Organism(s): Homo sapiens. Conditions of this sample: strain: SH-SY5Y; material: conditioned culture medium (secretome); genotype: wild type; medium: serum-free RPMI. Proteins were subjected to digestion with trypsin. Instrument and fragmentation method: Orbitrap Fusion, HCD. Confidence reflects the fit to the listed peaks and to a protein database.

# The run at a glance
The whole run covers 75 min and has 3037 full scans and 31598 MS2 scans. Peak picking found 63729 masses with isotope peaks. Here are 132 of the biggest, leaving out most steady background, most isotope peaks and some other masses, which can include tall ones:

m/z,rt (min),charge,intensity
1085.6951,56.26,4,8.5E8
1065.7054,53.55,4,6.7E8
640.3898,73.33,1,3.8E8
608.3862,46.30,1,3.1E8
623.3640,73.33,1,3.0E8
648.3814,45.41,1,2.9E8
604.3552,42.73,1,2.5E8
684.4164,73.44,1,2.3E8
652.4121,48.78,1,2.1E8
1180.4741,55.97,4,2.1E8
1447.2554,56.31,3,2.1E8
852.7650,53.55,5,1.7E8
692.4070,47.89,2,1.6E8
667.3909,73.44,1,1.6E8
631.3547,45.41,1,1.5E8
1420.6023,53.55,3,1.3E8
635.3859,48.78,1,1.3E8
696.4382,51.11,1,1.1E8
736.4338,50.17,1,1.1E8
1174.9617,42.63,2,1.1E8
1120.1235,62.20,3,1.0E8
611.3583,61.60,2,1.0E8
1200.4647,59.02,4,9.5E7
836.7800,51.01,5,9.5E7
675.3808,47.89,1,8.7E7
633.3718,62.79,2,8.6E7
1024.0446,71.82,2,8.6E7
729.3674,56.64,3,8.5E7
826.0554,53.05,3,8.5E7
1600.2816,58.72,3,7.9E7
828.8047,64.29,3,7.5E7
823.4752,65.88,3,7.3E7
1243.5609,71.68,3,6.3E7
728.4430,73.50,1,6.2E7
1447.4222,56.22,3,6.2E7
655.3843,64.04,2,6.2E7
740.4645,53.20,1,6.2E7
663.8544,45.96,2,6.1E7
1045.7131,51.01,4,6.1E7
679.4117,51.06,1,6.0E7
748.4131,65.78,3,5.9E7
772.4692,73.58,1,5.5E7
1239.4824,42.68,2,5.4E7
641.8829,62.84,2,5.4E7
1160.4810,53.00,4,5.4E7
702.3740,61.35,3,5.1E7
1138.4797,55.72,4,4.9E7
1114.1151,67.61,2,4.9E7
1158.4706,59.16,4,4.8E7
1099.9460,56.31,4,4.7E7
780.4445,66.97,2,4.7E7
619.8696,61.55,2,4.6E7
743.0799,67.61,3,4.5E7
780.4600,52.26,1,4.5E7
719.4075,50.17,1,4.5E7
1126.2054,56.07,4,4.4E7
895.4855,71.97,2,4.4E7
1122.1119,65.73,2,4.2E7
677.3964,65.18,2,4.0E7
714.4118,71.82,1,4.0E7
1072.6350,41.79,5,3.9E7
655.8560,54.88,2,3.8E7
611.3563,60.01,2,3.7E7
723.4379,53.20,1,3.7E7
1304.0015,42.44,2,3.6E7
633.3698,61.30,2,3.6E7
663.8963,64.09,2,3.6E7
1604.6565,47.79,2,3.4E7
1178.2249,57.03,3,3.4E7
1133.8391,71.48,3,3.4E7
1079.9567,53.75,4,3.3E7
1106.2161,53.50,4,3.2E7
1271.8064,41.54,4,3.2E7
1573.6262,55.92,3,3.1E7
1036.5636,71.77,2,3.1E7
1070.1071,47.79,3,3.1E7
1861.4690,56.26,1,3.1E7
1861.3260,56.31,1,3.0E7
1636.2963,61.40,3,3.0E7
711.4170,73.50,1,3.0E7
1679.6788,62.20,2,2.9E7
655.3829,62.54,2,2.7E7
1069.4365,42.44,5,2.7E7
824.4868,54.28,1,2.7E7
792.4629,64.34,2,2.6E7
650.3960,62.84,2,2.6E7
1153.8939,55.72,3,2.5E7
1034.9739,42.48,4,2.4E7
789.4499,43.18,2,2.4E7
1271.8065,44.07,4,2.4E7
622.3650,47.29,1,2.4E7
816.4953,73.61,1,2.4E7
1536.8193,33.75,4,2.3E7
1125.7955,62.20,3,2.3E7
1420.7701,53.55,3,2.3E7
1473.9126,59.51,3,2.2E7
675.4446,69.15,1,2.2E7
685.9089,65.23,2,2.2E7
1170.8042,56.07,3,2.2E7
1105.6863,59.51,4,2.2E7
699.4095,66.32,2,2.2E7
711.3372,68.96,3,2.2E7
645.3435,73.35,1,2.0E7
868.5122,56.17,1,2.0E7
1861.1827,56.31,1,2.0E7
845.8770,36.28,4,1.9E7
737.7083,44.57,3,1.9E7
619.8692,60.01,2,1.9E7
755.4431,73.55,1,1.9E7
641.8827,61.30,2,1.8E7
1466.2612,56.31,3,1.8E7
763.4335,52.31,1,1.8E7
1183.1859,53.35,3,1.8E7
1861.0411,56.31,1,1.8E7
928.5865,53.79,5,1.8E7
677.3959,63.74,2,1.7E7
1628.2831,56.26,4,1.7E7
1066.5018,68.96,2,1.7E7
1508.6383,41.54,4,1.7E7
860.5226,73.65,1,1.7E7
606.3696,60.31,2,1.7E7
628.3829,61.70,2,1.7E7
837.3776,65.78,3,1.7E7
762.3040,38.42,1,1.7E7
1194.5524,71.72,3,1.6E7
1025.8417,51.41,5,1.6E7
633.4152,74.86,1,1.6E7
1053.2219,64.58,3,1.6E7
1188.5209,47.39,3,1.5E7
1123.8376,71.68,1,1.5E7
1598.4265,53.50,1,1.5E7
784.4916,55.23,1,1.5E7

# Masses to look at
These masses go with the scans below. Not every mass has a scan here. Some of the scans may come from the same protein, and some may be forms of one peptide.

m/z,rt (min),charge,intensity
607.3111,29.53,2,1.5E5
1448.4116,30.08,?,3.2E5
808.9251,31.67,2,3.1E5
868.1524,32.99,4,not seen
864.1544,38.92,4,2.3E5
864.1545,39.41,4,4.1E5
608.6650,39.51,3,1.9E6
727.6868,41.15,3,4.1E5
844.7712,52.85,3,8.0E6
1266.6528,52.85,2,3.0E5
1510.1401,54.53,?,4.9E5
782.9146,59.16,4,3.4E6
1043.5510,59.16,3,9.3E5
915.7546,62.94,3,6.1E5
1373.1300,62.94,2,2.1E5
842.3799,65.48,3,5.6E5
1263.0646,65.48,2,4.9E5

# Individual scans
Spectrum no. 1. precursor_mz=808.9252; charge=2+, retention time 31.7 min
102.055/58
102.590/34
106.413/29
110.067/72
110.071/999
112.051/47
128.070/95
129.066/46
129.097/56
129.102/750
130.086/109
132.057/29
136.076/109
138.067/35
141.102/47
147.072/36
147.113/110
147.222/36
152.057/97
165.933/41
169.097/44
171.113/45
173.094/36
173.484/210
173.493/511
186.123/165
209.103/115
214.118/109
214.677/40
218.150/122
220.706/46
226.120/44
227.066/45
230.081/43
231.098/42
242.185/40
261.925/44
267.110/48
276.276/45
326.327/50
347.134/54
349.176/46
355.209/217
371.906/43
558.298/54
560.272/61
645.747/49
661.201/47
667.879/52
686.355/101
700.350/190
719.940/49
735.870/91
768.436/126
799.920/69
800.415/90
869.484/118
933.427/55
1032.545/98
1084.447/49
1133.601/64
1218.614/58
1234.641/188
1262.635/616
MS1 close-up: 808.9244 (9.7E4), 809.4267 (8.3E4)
Ions assigned: 110.071 is Imm-H | 129.102 is y1-H2O | 1262.635 is b11 | 355.209 is y3 | 700.350 is b12++ | 1234.641 is a11 | 186.123 is a2 | 768.436 is b7 | 218.150 is y2 | 869.484 is b8 | 209.103 is internal HA | 147.113 is y1 | 136.076 is Imm-Y | 130.086 is y1-NH3 | 214.118 is b2 | 1032.545 is b9 | 735.870 is b13++ | 800.415 is prec-NH3++ | 799.920 is prec-H2O++ | 1133.601 is b10 | 102.055 is Imm-E | 558.298 is b10-H2O++ | 267.110 is internal EH | 171.113 is internal AV | 231.098 is internal TE
Top hit: NVIRDAVTYTEHAK - 99%
Source protein: Histone H4 (H4C1, P62805)

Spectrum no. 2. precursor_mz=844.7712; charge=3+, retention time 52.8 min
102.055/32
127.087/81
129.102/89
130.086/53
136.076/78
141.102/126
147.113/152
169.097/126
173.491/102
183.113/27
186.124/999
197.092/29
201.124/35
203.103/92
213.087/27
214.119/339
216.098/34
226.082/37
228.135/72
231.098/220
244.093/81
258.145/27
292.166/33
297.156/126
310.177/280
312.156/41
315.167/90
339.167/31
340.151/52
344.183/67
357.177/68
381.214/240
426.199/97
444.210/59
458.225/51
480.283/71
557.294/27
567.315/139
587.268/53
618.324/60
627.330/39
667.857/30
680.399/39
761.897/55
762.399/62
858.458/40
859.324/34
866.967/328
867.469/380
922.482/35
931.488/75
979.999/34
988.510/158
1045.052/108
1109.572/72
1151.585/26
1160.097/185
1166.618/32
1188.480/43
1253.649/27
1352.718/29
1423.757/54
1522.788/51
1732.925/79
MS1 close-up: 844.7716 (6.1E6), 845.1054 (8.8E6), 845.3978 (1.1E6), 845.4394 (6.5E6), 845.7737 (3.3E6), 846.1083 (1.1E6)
Ions assigned: 186.124 is a2 | 867.469 is y15++ 13C | 214.119 is b2 | 866.967 is y15++ | 310.177 is y2 | 381.214 is y3 | 231.098 is internal TE | 1160.097 is y20++ | 988.510 is y17++ | 147.113 is y1 | 567.315 is y5 | 297.156 is b3-H2O | 1045.052 is y18++ | 426.199 is b4-H2O | 203.103 is internal TE-CO | 315.167 is b3 | 129.102 is y1-H2O | 244.093 is internal NE | 1732.925 is y15 | 136.076 is Imm-Y | 931.488 is y16++ | 1109.572 is y19++ | 228.135 is internal LN | 480.283 is y4 | 357.177 is internal ELN | 344.183 is internal TEL | 762.399 is y13++ 13C | 444.210 is b4 | 761.897 is y13++ | 130.086 is y1-NH3 | 458.225 is internal TELN | 1522.788 is y13 | 858.458 is y15-NH3++ | 680.399 is y6 | 226.082 is internal NE-H2O | 201.124 is internal VT | 922.482 is y16-H2O++ | 216.098 is internal NE-CO | 979.999 is y17-NH3++ | 292.166 is y2-H2O | 102.055 is Imm-E | 339.167 is internal ELN-H2O | 197.092 is b2-NH3 | 183.113 is internal VT-H2O | 557.294 is b5 | 258.145 is internal SVA | 213.087 is internal TE-H2O | 1151.585 is y20-NH3++
Top hit: NVTELNEPLSNEERNLLSVAYK - 99%
Source protein: 14-3-3 protein gamma (YWHAG, P61981)

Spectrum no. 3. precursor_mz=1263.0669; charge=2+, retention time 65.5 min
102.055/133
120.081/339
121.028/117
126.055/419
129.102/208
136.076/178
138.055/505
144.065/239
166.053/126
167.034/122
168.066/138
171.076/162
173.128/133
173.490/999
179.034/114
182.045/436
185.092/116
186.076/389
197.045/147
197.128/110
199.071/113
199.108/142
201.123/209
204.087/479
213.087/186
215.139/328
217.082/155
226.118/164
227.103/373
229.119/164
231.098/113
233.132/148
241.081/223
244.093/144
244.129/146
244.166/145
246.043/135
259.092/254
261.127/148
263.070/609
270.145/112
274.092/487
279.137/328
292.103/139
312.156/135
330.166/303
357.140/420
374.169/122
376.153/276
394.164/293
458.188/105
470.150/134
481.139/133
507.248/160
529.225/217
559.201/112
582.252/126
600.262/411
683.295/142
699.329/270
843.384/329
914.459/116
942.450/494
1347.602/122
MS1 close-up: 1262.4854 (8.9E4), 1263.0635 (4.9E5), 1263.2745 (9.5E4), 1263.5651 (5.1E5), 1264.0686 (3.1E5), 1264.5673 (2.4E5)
Ions assigned: 942.450 is b10 | 357.140 is internal PSGD | 600.262 is b6 | 227.103 is b2-NH3 | 120.081 is Imm-F | 843.384 is b9 | 279.137 is y2 | 215.139 is y2-CH4SO | 330.166 is y3-CH4SO | 394.164 is y3 | 376.153 is y3-H2O | 529.225 is internal PSGDTA | 226.118 is b2-H2O | 507.248 is y4 | 261.127 is y2-H2O | 244.129 is b2 | 244.093 is internal EGG | 683.295 is b7-H2O | 102.055 is Imm-E | 582.252 is b6-H2O | 1347.602 is b13 | 914.459 is a10 | 458.188 is internal PSGDT
Top hit: DKPSGDTAAVFEEGGDVDDLLDM(ox)I - 90%
Source protein: X-ray repair cross-complementing protein 5 (XRCC5, P13010)

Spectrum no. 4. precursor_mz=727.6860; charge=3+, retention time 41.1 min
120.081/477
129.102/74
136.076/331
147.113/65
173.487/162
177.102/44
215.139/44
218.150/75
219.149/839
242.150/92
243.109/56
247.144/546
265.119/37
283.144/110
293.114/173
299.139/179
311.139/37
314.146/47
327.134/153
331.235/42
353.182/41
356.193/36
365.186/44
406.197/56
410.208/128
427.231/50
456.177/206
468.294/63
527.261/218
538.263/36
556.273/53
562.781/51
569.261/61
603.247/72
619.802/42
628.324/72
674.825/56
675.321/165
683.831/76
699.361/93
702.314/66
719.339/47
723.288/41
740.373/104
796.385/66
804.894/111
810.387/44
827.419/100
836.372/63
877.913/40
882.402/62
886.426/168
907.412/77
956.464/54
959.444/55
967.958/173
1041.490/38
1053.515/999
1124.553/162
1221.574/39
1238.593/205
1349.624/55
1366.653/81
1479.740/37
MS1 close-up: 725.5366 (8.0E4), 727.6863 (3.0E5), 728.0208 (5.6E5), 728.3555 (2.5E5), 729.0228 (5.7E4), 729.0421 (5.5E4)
Ions assigned: 1053.515 is y9 | 219.149 is a2 | 247.144 is b2 | 120.081 is Imm-F | 136.076 is Imm-Y | 527.261 is y9++ | 456.177 is internal YYE | 1238.593 is y11 | 299.139 is internal YY-CO | 967.958 is y16++ | 293.114 is internal YE | 886.426 is y15++ | 675.321 is y12-NH3++ | 1124.553 is y10 | 327.134 is internal YY | 410.208 is b3 | 804.894 is y14++ | 283.144 is internal FY-CO | 740.373 is y13++ | 827.419 is y7 | 699.361 is y6 | 242.150 is internal IQ | 1366.653 is y12 | 683.831 is y12++ | 218.150 is y2 | 129.102 is y1-H2O | 628.324 is y5 | 603.247 is internal FYYE | 796.385 is y14-NH3++ | 702.314 is b5 | 147.113 is y1 | 468.294 is y4 | 569.261 is internal YYEI | 674.825 is y12-H2O++ | 406.197 is internal YEI | 243.109 is internal QN | 959.444 is y16-NH3++ | 1349.624 is y12-NH3 | 956.464 is y8 | 562.781 is y10++ | 427.231 is internal IQNA | 314.146 is internal QNA | 810.387 is y7-NH3 | 619.802 is y11++ | 331.235 is y3 | 723.288 is internal PEQAC(cam)H | 877.913 is y15-NH3++ | 1221.574 is y11-NH3 | 1041.490 is y17++ | 1479.740 is y13 | 311.139 is internal FY | 265.119 is internal YE-CO | 356.193 is internal IQN
Top hit: VFYYEIQNAPEQAC(cam)HLAK - 99%
Source protein: 14-3-3 protein gamma (YWHAG, P61981)

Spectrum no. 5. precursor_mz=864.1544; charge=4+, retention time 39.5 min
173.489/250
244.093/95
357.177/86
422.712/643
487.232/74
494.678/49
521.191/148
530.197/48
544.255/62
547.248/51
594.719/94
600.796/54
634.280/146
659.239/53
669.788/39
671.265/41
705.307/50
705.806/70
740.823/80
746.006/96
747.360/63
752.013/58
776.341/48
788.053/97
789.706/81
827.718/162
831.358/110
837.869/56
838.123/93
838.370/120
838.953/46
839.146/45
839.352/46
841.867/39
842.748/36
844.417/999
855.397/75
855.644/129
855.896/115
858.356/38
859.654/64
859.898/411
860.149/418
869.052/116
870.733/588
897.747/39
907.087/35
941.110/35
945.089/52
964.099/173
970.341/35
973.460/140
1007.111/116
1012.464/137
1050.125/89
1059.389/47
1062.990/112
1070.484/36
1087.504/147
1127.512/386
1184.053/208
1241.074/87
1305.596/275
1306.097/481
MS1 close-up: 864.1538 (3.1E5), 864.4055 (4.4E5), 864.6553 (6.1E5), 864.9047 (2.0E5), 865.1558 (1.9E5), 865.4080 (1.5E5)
Ions assigned: 844.417 is y7 | 422.712 is y7++ | 870.733 is b23+++ | 1306.097 is b23++ 13C | 860.149 is prec-NH3++++ 13C | 859.898 is prec-NH3++++ | 1127.512 is b20++ | 1305.596 is b23++ | 1184.053 is b21++ | 827.718 is b22+++ | 1087.504 is y9 | 634.280 is y5 | 973.460 is y8 | 1012.464 is b18++ | 1062.990 is b19++ | 244.093 is internal NE | 1241.074 is b22++ | 357.177 is internal ELN | 789.706 is b21+++ | 740.823 is b13++ | 487.232 is y8++ | 705.806 is b12++ 13C | 859.654 is prec-H2O++++ | 747.360 is y6 | 544.255 is y9++ | 752.013 is b20+++ | 600.796 is y10++ | 547.248 is y4 | 705.307 is b12++ | 776.341 is b14++ | 841.867 is b15++ | 669.788 is b11++ | 1070.484 is y9-NH3
Top hit: LAEQAERYDDM(ox)AAAMKNVTELNEPLSNEER - 90%
Source protein: 14-3-3 protein gamma (YWHAG, P61981)

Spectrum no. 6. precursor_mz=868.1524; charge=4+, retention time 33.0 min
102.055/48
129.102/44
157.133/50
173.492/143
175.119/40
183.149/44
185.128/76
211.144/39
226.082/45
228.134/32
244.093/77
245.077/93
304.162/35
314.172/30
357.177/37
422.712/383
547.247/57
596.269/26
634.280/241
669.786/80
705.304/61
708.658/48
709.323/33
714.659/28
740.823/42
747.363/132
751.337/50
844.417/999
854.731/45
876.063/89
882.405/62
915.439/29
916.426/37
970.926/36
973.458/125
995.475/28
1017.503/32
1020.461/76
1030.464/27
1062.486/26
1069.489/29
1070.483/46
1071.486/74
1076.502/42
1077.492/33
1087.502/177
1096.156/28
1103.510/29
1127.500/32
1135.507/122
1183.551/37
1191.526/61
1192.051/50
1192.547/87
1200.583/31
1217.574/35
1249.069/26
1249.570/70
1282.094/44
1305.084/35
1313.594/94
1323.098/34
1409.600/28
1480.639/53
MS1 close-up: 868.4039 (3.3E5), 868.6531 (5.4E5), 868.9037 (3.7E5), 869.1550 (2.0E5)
Against scan 5, this peptide measures about 15.99 Da heavier. Recurring here: scan 5's b13++, y4, y5, y6, y7, y7++, y8 and y9. Moved by the same mass, divided by the ion's charge: scan 5's b18++ to 1020.461, b20++ to 1135.507, b21++ to 1192.051, b22++ to 1249.069, b23++ to 1313.594.
Ions assigned: 844.417 is y7 | 422.712 is y7++ | 634.280 is y5 | 1087.502 is y9 | 747.363 is y6 | 973.458 is y8 | 1135.507 is b20++ | 1313.594 is b23++ | 876.063 is b23+++ | 1192.547 is b21++ 13C | 669.786 is b11++ | 244.093 is internal NE | 185.128 is b2 | 1020.461 is b18++ | 1249.570 is b22++ 13C | 705.304 is b12++ | 1191.526 is b10 | 547.247 is y4 | 1480.639 is b13 | 157.133 is a2 | 1192.051 is b21++ | 102.055 is Imm-E | 1070.483 is y9-NH3 | 226.082 is internal NE-H2O | 183.149 is internal PL-CO | 740.823 is b13++ | 1076.502 is b9 | 175.119 is y1 | 211.144 is internal PL | 357.177 is internal ELN | 1183.551 is y10-NH3 | 970.926 is b17++ | 304.162 is y2 | 1305.084 is b23-NH3++ | 228.134 is internal LN | 1200.583 is y10 | 314.172 is b3 | 1069.489 is y9-H2O | 995.475 is y17++ | 1409.600 is b12 | 596.269 is b10++ | 1249.069 is b22++
Top hit: LAEQAERYDDM(ox)AAAM(ox)KNVTELNEPLSNEER - 99%
Source protein: 14-3-3 protein gamma (YWHAG, P61981)

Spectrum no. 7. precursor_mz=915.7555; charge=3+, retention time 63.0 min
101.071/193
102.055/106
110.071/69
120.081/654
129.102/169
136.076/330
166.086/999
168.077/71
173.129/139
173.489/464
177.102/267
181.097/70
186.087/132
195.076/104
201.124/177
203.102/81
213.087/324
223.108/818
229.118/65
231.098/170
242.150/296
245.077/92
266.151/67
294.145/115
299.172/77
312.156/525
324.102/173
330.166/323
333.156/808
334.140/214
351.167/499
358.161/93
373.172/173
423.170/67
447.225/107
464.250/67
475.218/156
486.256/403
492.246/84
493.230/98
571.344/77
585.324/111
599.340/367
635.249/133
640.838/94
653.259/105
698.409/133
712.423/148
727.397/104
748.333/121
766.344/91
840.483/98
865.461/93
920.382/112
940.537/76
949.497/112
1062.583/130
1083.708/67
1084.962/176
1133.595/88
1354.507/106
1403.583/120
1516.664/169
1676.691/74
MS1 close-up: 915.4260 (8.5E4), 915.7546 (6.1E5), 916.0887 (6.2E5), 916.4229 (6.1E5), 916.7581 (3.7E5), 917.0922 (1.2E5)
Ions assigned: 166.086 is y1 | 223.108 is y2 | 333.156 is y3-H2O | 120.081 is Imm-F | 312.156 is b3-H2O | 351.167 is y3 | 486.256 is internal LKED | 136.076 is Imm-Y | 213.087 is b2-H2O | 330.166 is b3 | 242.150 is internal IQ | 334.140 is y3-NH3 | 101.071 is Imm-Q | 201.124 is internal TV | 1084.962 is b18++ | 324.102 is internal YC(cam) | 373.172 is internal KED | 231.098 is b2 | 475.218 is b4-H2O | 173.129 is internal TV-CO | 635.249 is b5-H2O | 186.087 is internal QG | 1062.583 is y9 | 748.333 is b6-H2O | 949.497 is y8 | 447.225 is y4-NH3 | 1354.507 is b11 | 102.055 is a1 | 653.259 is b5 | 493.230 is b4 | 358.161 is internal EDI | 245.077 is internal DE | 766.344 is b6 | 203.102 is a2 | 299.172 is internal IQG | 464.250 is y4 | 423.170 is internal VYC(cam) | 229.118 is internal EV
Top hit: ETVYC(cam)LNDDDETEVLKEDIIQGF - 99%
Source protein: X-ray repair cross-complementing protein 5 (XRCC5, P13010)

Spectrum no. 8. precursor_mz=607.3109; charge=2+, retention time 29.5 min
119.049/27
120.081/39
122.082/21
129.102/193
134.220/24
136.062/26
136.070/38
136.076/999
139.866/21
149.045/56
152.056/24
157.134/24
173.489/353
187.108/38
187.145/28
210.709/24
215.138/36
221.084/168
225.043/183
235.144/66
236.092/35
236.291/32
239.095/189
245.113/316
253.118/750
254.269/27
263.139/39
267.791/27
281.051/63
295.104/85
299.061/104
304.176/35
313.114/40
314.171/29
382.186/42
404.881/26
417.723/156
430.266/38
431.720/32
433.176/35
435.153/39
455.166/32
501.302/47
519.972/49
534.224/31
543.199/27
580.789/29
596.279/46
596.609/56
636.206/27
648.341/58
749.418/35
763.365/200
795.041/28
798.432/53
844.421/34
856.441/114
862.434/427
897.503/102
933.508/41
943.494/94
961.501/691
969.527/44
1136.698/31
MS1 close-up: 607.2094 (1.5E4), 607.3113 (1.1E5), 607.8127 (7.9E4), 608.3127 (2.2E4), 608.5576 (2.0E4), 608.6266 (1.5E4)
Ions assigned: 136.076 is Imm-Y | 253.118 is y2 | 961.501 is b9 | 862.434 is b8 | 763.365 is b7 | 897.503 is b9-CH4SO | 943.494 is b9-H2O | 235.144 is internal VY-CO | 648.341 is b6 | 798.432 is b8-CH4SO | 501.302 is b5 | 382.186 is b7++ | 933.508 is a9 | 435.153 is internal TAM(ox)D | 263.139 is internal VY | 430.266 is b4 | 433.176 is internal AM(ox)DV | 844.421 is b8-H2O | 431.720 is b8++ | 314.171 is internal DVV
Top hit: KTVTAM(ox)DVVYA - 99%
Source protein: Histone H4 (H4C1, P62805)

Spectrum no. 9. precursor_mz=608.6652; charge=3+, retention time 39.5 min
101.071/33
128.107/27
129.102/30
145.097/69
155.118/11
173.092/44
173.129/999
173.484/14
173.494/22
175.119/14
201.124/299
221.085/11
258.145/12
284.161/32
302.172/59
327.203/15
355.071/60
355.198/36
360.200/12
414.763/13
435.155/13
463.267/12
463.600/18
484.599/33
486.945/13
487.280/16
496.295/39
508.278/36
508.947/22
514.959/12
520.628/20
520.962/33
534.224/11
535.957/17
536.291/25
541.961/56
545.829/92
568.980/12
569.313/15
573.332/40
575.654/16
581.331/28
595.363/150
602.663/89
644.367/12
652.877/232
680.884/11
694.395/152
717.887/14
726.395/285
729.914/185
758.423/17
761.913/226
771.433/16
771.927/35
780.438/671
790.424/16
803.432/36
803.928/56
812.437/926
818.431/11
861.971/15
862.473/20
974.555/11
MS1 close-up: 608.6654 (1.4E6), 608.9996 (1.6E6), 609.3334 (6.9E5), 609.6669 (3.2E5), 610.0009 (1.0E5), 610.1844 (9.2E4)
Ions assigned: 173.129 is a2 | 812.437 is y14++ | 780.438 is y14-CH4SO++ | 201.124 is b2 | 726.395 is y12++ | 652.877 is y11++ | 761.913 is y13++ | 729.914 is y13-CH4SO++ | 694.395 is y12-CH4SO++ | 595.363 is y10++ | 545.829 is y9++ | 602.663 is prec-H2O+++ | 145.097 is internal TA-CO | 302.172 is b3 | 541.961 is y14+++ | 803.928 is y14-NH3++ | 173.092 is internal TA | 496.295 is y8++ | 355.198 is b4-H2O | 508.278 is y13+++ | 803.432 is y14-H2O++ | 101.071 is Imm-Q | 284.161 is b3-H2O | 862.473 is y15++ 13C | 861.971 is y15++ | 175.119 is y1 | 717.887 is y12-NH3++ | 435.155 is internal TAM(ox)D | 414.763 is y7++ | 360.200 is y3 | 644.367 is y11-NH3++ | 974.555 is y8-NH3
Top hit: TVTAM(ox)DVVYALKRQGR - 99%
Source protein: Histone H4 (H4C1, P62805)

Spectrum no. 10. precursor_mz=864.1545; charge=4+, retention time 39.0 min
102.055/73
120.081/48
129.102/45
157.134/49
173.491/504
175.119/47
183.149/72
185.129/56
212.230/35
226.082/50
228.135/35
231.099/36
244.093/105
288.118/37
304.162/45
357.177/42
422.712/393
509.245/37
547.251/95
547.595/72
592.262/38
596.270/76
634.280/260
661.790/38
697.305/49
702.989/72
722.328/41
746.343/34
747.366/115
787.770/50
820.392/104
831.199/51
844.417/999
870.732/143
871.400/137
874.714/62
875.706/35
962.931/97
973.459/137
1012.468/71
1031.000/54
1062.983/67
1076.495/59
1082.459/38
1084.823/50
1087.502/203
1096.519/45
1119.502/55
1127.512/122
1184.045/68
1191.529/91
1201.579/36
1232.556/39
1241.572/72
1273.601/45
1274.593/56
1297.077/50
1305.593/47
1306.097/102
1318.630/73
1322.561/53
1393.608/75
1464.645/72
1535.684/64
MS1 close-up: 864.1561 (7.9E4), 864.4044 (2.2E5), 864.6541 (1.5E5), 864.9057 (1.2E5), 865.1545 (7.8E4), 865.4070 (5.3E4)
The same precursor as scan 5 and at about the same time. A modification may sit on another residue here, which would move the fragments between the two sites. Shared peaks include that scan's b23+++, y4, y5, y6, y7, y7++, y8 and y9.
Ions assigned: 844.417 is y7 | 422.712 is y7++ | 634.280 is y5 | 1087.502 is y9 | 870.732 is b23+++ | 973.459 is y8 | 1127.512 is b20++ | 747.366 is y6 | 244.093 is internal NE | 1306.097 is b23++ 13C | 962.931 is b17++ | 547.251 is y4 | 1191.529 is b10 | 596.270 is b10++ | 1393.608 is b12 | 102.055 is Imm-E | 1464.645 is b13 | 1012.468 is b18++ | 1184.045 is b21++ | 1062.983 is b19++ | 1535.684 is b14 | 1076.495 is b9 | 185.129 is b2 | 1031.000 is y18++ | 1322.561 is b11 | 226.082 is internal NE-H2O | 1297.077 is b23-NH3++ | 157.134 is a2 | 697.305 is b12++ | 175.119 is y1 | 1305.593 is b23++ | 304.162 is y2 | 357.177 is internal ELN | 1232.556 is b22-NH3++ | 661.790 is b11++ | 231.099 is internal TE | 228.135 is internal LN
Top hit: LAEQAERYDDMAAAM(ox)KNVTELNEPLSNEER - 99%
Source protein: 14-3-3 protein gamma (YWHAG, P61981)

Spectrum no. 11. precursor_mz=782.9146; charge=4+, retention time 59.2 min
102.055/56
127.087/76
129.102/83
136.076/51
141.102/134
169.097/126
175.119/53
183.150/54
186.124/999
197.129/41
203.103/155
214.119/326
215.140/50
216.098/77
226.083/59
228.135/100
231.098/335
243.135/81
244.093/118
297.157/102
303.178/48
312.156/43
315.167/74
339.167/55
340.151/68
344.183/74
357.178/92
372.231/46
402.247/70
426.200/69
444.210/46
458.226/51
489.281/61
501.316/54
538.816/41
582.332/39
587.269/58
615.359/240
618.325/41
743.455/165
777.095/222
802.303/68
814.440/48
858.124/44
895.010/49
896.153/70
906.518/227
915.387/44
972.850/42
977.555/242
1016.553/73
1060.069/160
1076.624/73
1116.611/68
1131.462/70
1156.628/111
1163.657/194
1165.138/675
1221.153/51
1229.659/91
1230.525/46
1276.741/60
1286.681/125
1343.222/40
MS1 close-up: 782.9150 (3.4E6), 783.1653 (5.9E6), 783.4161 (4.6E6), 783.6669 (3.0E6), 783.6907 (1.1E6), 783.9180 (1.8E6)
Against scan 2, this peptide measures about 596.34 Da heavier. The peaks in common include that scan's b2, b3 and b4. Shifted by that mass: that scan's y1 to 743.455 (y7 here), y2 to 906.518 (y8 here), y3 to 977.555 (y9 here), y4 to 1076.624 (y10 here), y5 to 1163.657 (y11 here).
Ions assigned: 186.124 is a2 | 1165.138 is y21++ | 231.098 is internal TE | 214.119 is b2 | 977.555 is y9 | 615.359 is y6 | 906.518 is y8 | 777.095 is y21+++ | 1163.657 is y11 | 743.455 is y7 | 1060.069 is y19++ | 203.103 is internal TE-CO | 1286.681 is y23++ | 244.093 is internal NE | 1156.628 is y21-NH3++ | 297.157 is b3-H2O | 228.135 is internal LN | 357.178 is internal ELN | 1229.659 is y22++ | 243.135 is internal EL | 216.098 is internal NE-CO | 315.167 is b3 | 344.183 is internal TEL | 1016.553 is y18++ | 1076.624 is y10 | 402.247 is y4 | 426.200 is b4-H2O | 1116.611 is y20++ | 489.281 is y9++ | 1276.741 is y12 | 226.083 is internal NE-H2O | 102.055 is Imm-E | 339.167 is internal ELN-H2O | 501.316 is y5 | 175.119 is y1 | 458.226 is internal TELN | 1221.153 is y22-NH3++ | 136.076 is Imm-Y | 215.140 is internal EL-CO | 895.010 is y16++ | 303.178 is y3 | 444.210 is b4 | 372.231 is y7++ | 858.124 is y23+++ | 538.816 is y10++ | 1343.222 is y24++ | 582.332 is y11++
Top hit: NVTELNEPLSNEERNLLSVAYKNVVGAR - 99%
Source protein: 14-3-3 protein gamma (YWHAG, P61981)

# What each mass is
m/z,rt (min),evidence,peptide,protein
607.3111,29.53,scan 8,KTVTAM(ox)DVVYA,H4C1
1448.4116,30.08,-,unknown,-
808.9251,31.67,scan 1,NVIRDAVTYTEHAK,H4C1
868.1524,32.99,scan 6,LAEQAERYDDM(ox)AAAM(ox)KNVTELNEPLSNEER,YWHAG
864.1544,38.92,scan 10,LAEQAERYDDMAAAM(ox)KNVTELNEPLSNEER,YWHAG
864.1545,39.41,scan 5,LAEQAERYDDM(ox)AAAMKNVTELNEPLSNEER,YWHAG
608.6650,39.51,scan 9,TVTAM(ox)DVVYALKRQGR,H4C1
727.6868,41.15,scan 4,VFYYEIQNAPEQAC(cam)HLAK,YWHAG
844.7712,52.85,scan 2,NVTELNEPLSNEERNLLSVAYK,YWHAG
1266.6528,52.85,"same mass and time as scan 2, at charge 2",NVTELNEPLSNEERNLLSVAYK,YWHAG
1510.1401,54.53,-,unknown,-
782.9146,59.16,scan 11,NVTELNEPLSNEERNLLSVAYKNVVGAR,YWHAG
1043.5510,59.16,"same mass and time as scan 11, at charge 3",NVTELNEPLSNEERNLLSVAYKNVVGAR,YWHAG
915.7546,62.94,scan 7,ETVYC(cam)LNDDDETEVLKEDIIQGF,XRCC5
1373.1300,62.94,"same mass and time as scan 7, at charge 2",ETVYC(cam)LNDDDETEVLKEDIIQGF,XRCC5
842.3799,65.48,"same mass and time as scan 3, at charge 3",DKPSGDTAAVFEEGGDVDDLLDM(ox)I,XRCC5
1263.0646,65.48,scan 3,DKPSGDTAAVFEEGGDVDDLLDM(ox)I,XRCC5

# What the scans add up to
- Scans 1, 8 and 9: 3 peptides of Histone H4 (H4C1, P62805). These scans cover residues 65-78 and 80-96 of its 103 residues.
- Scans 2, 4, 5, 6, 10 and 11: 4 peptides of 14-3-3 protein gamma (YWHAG, P61981). These scans cover residues 13-56 and 181-198 of its 247 residues.
- Scans 3 and 7: 2 peptides of X-ray repair cross-complementing protein 5 (XRCC5, P13010). These scans cover residues 292-314 and 709-732 of its 732 residues.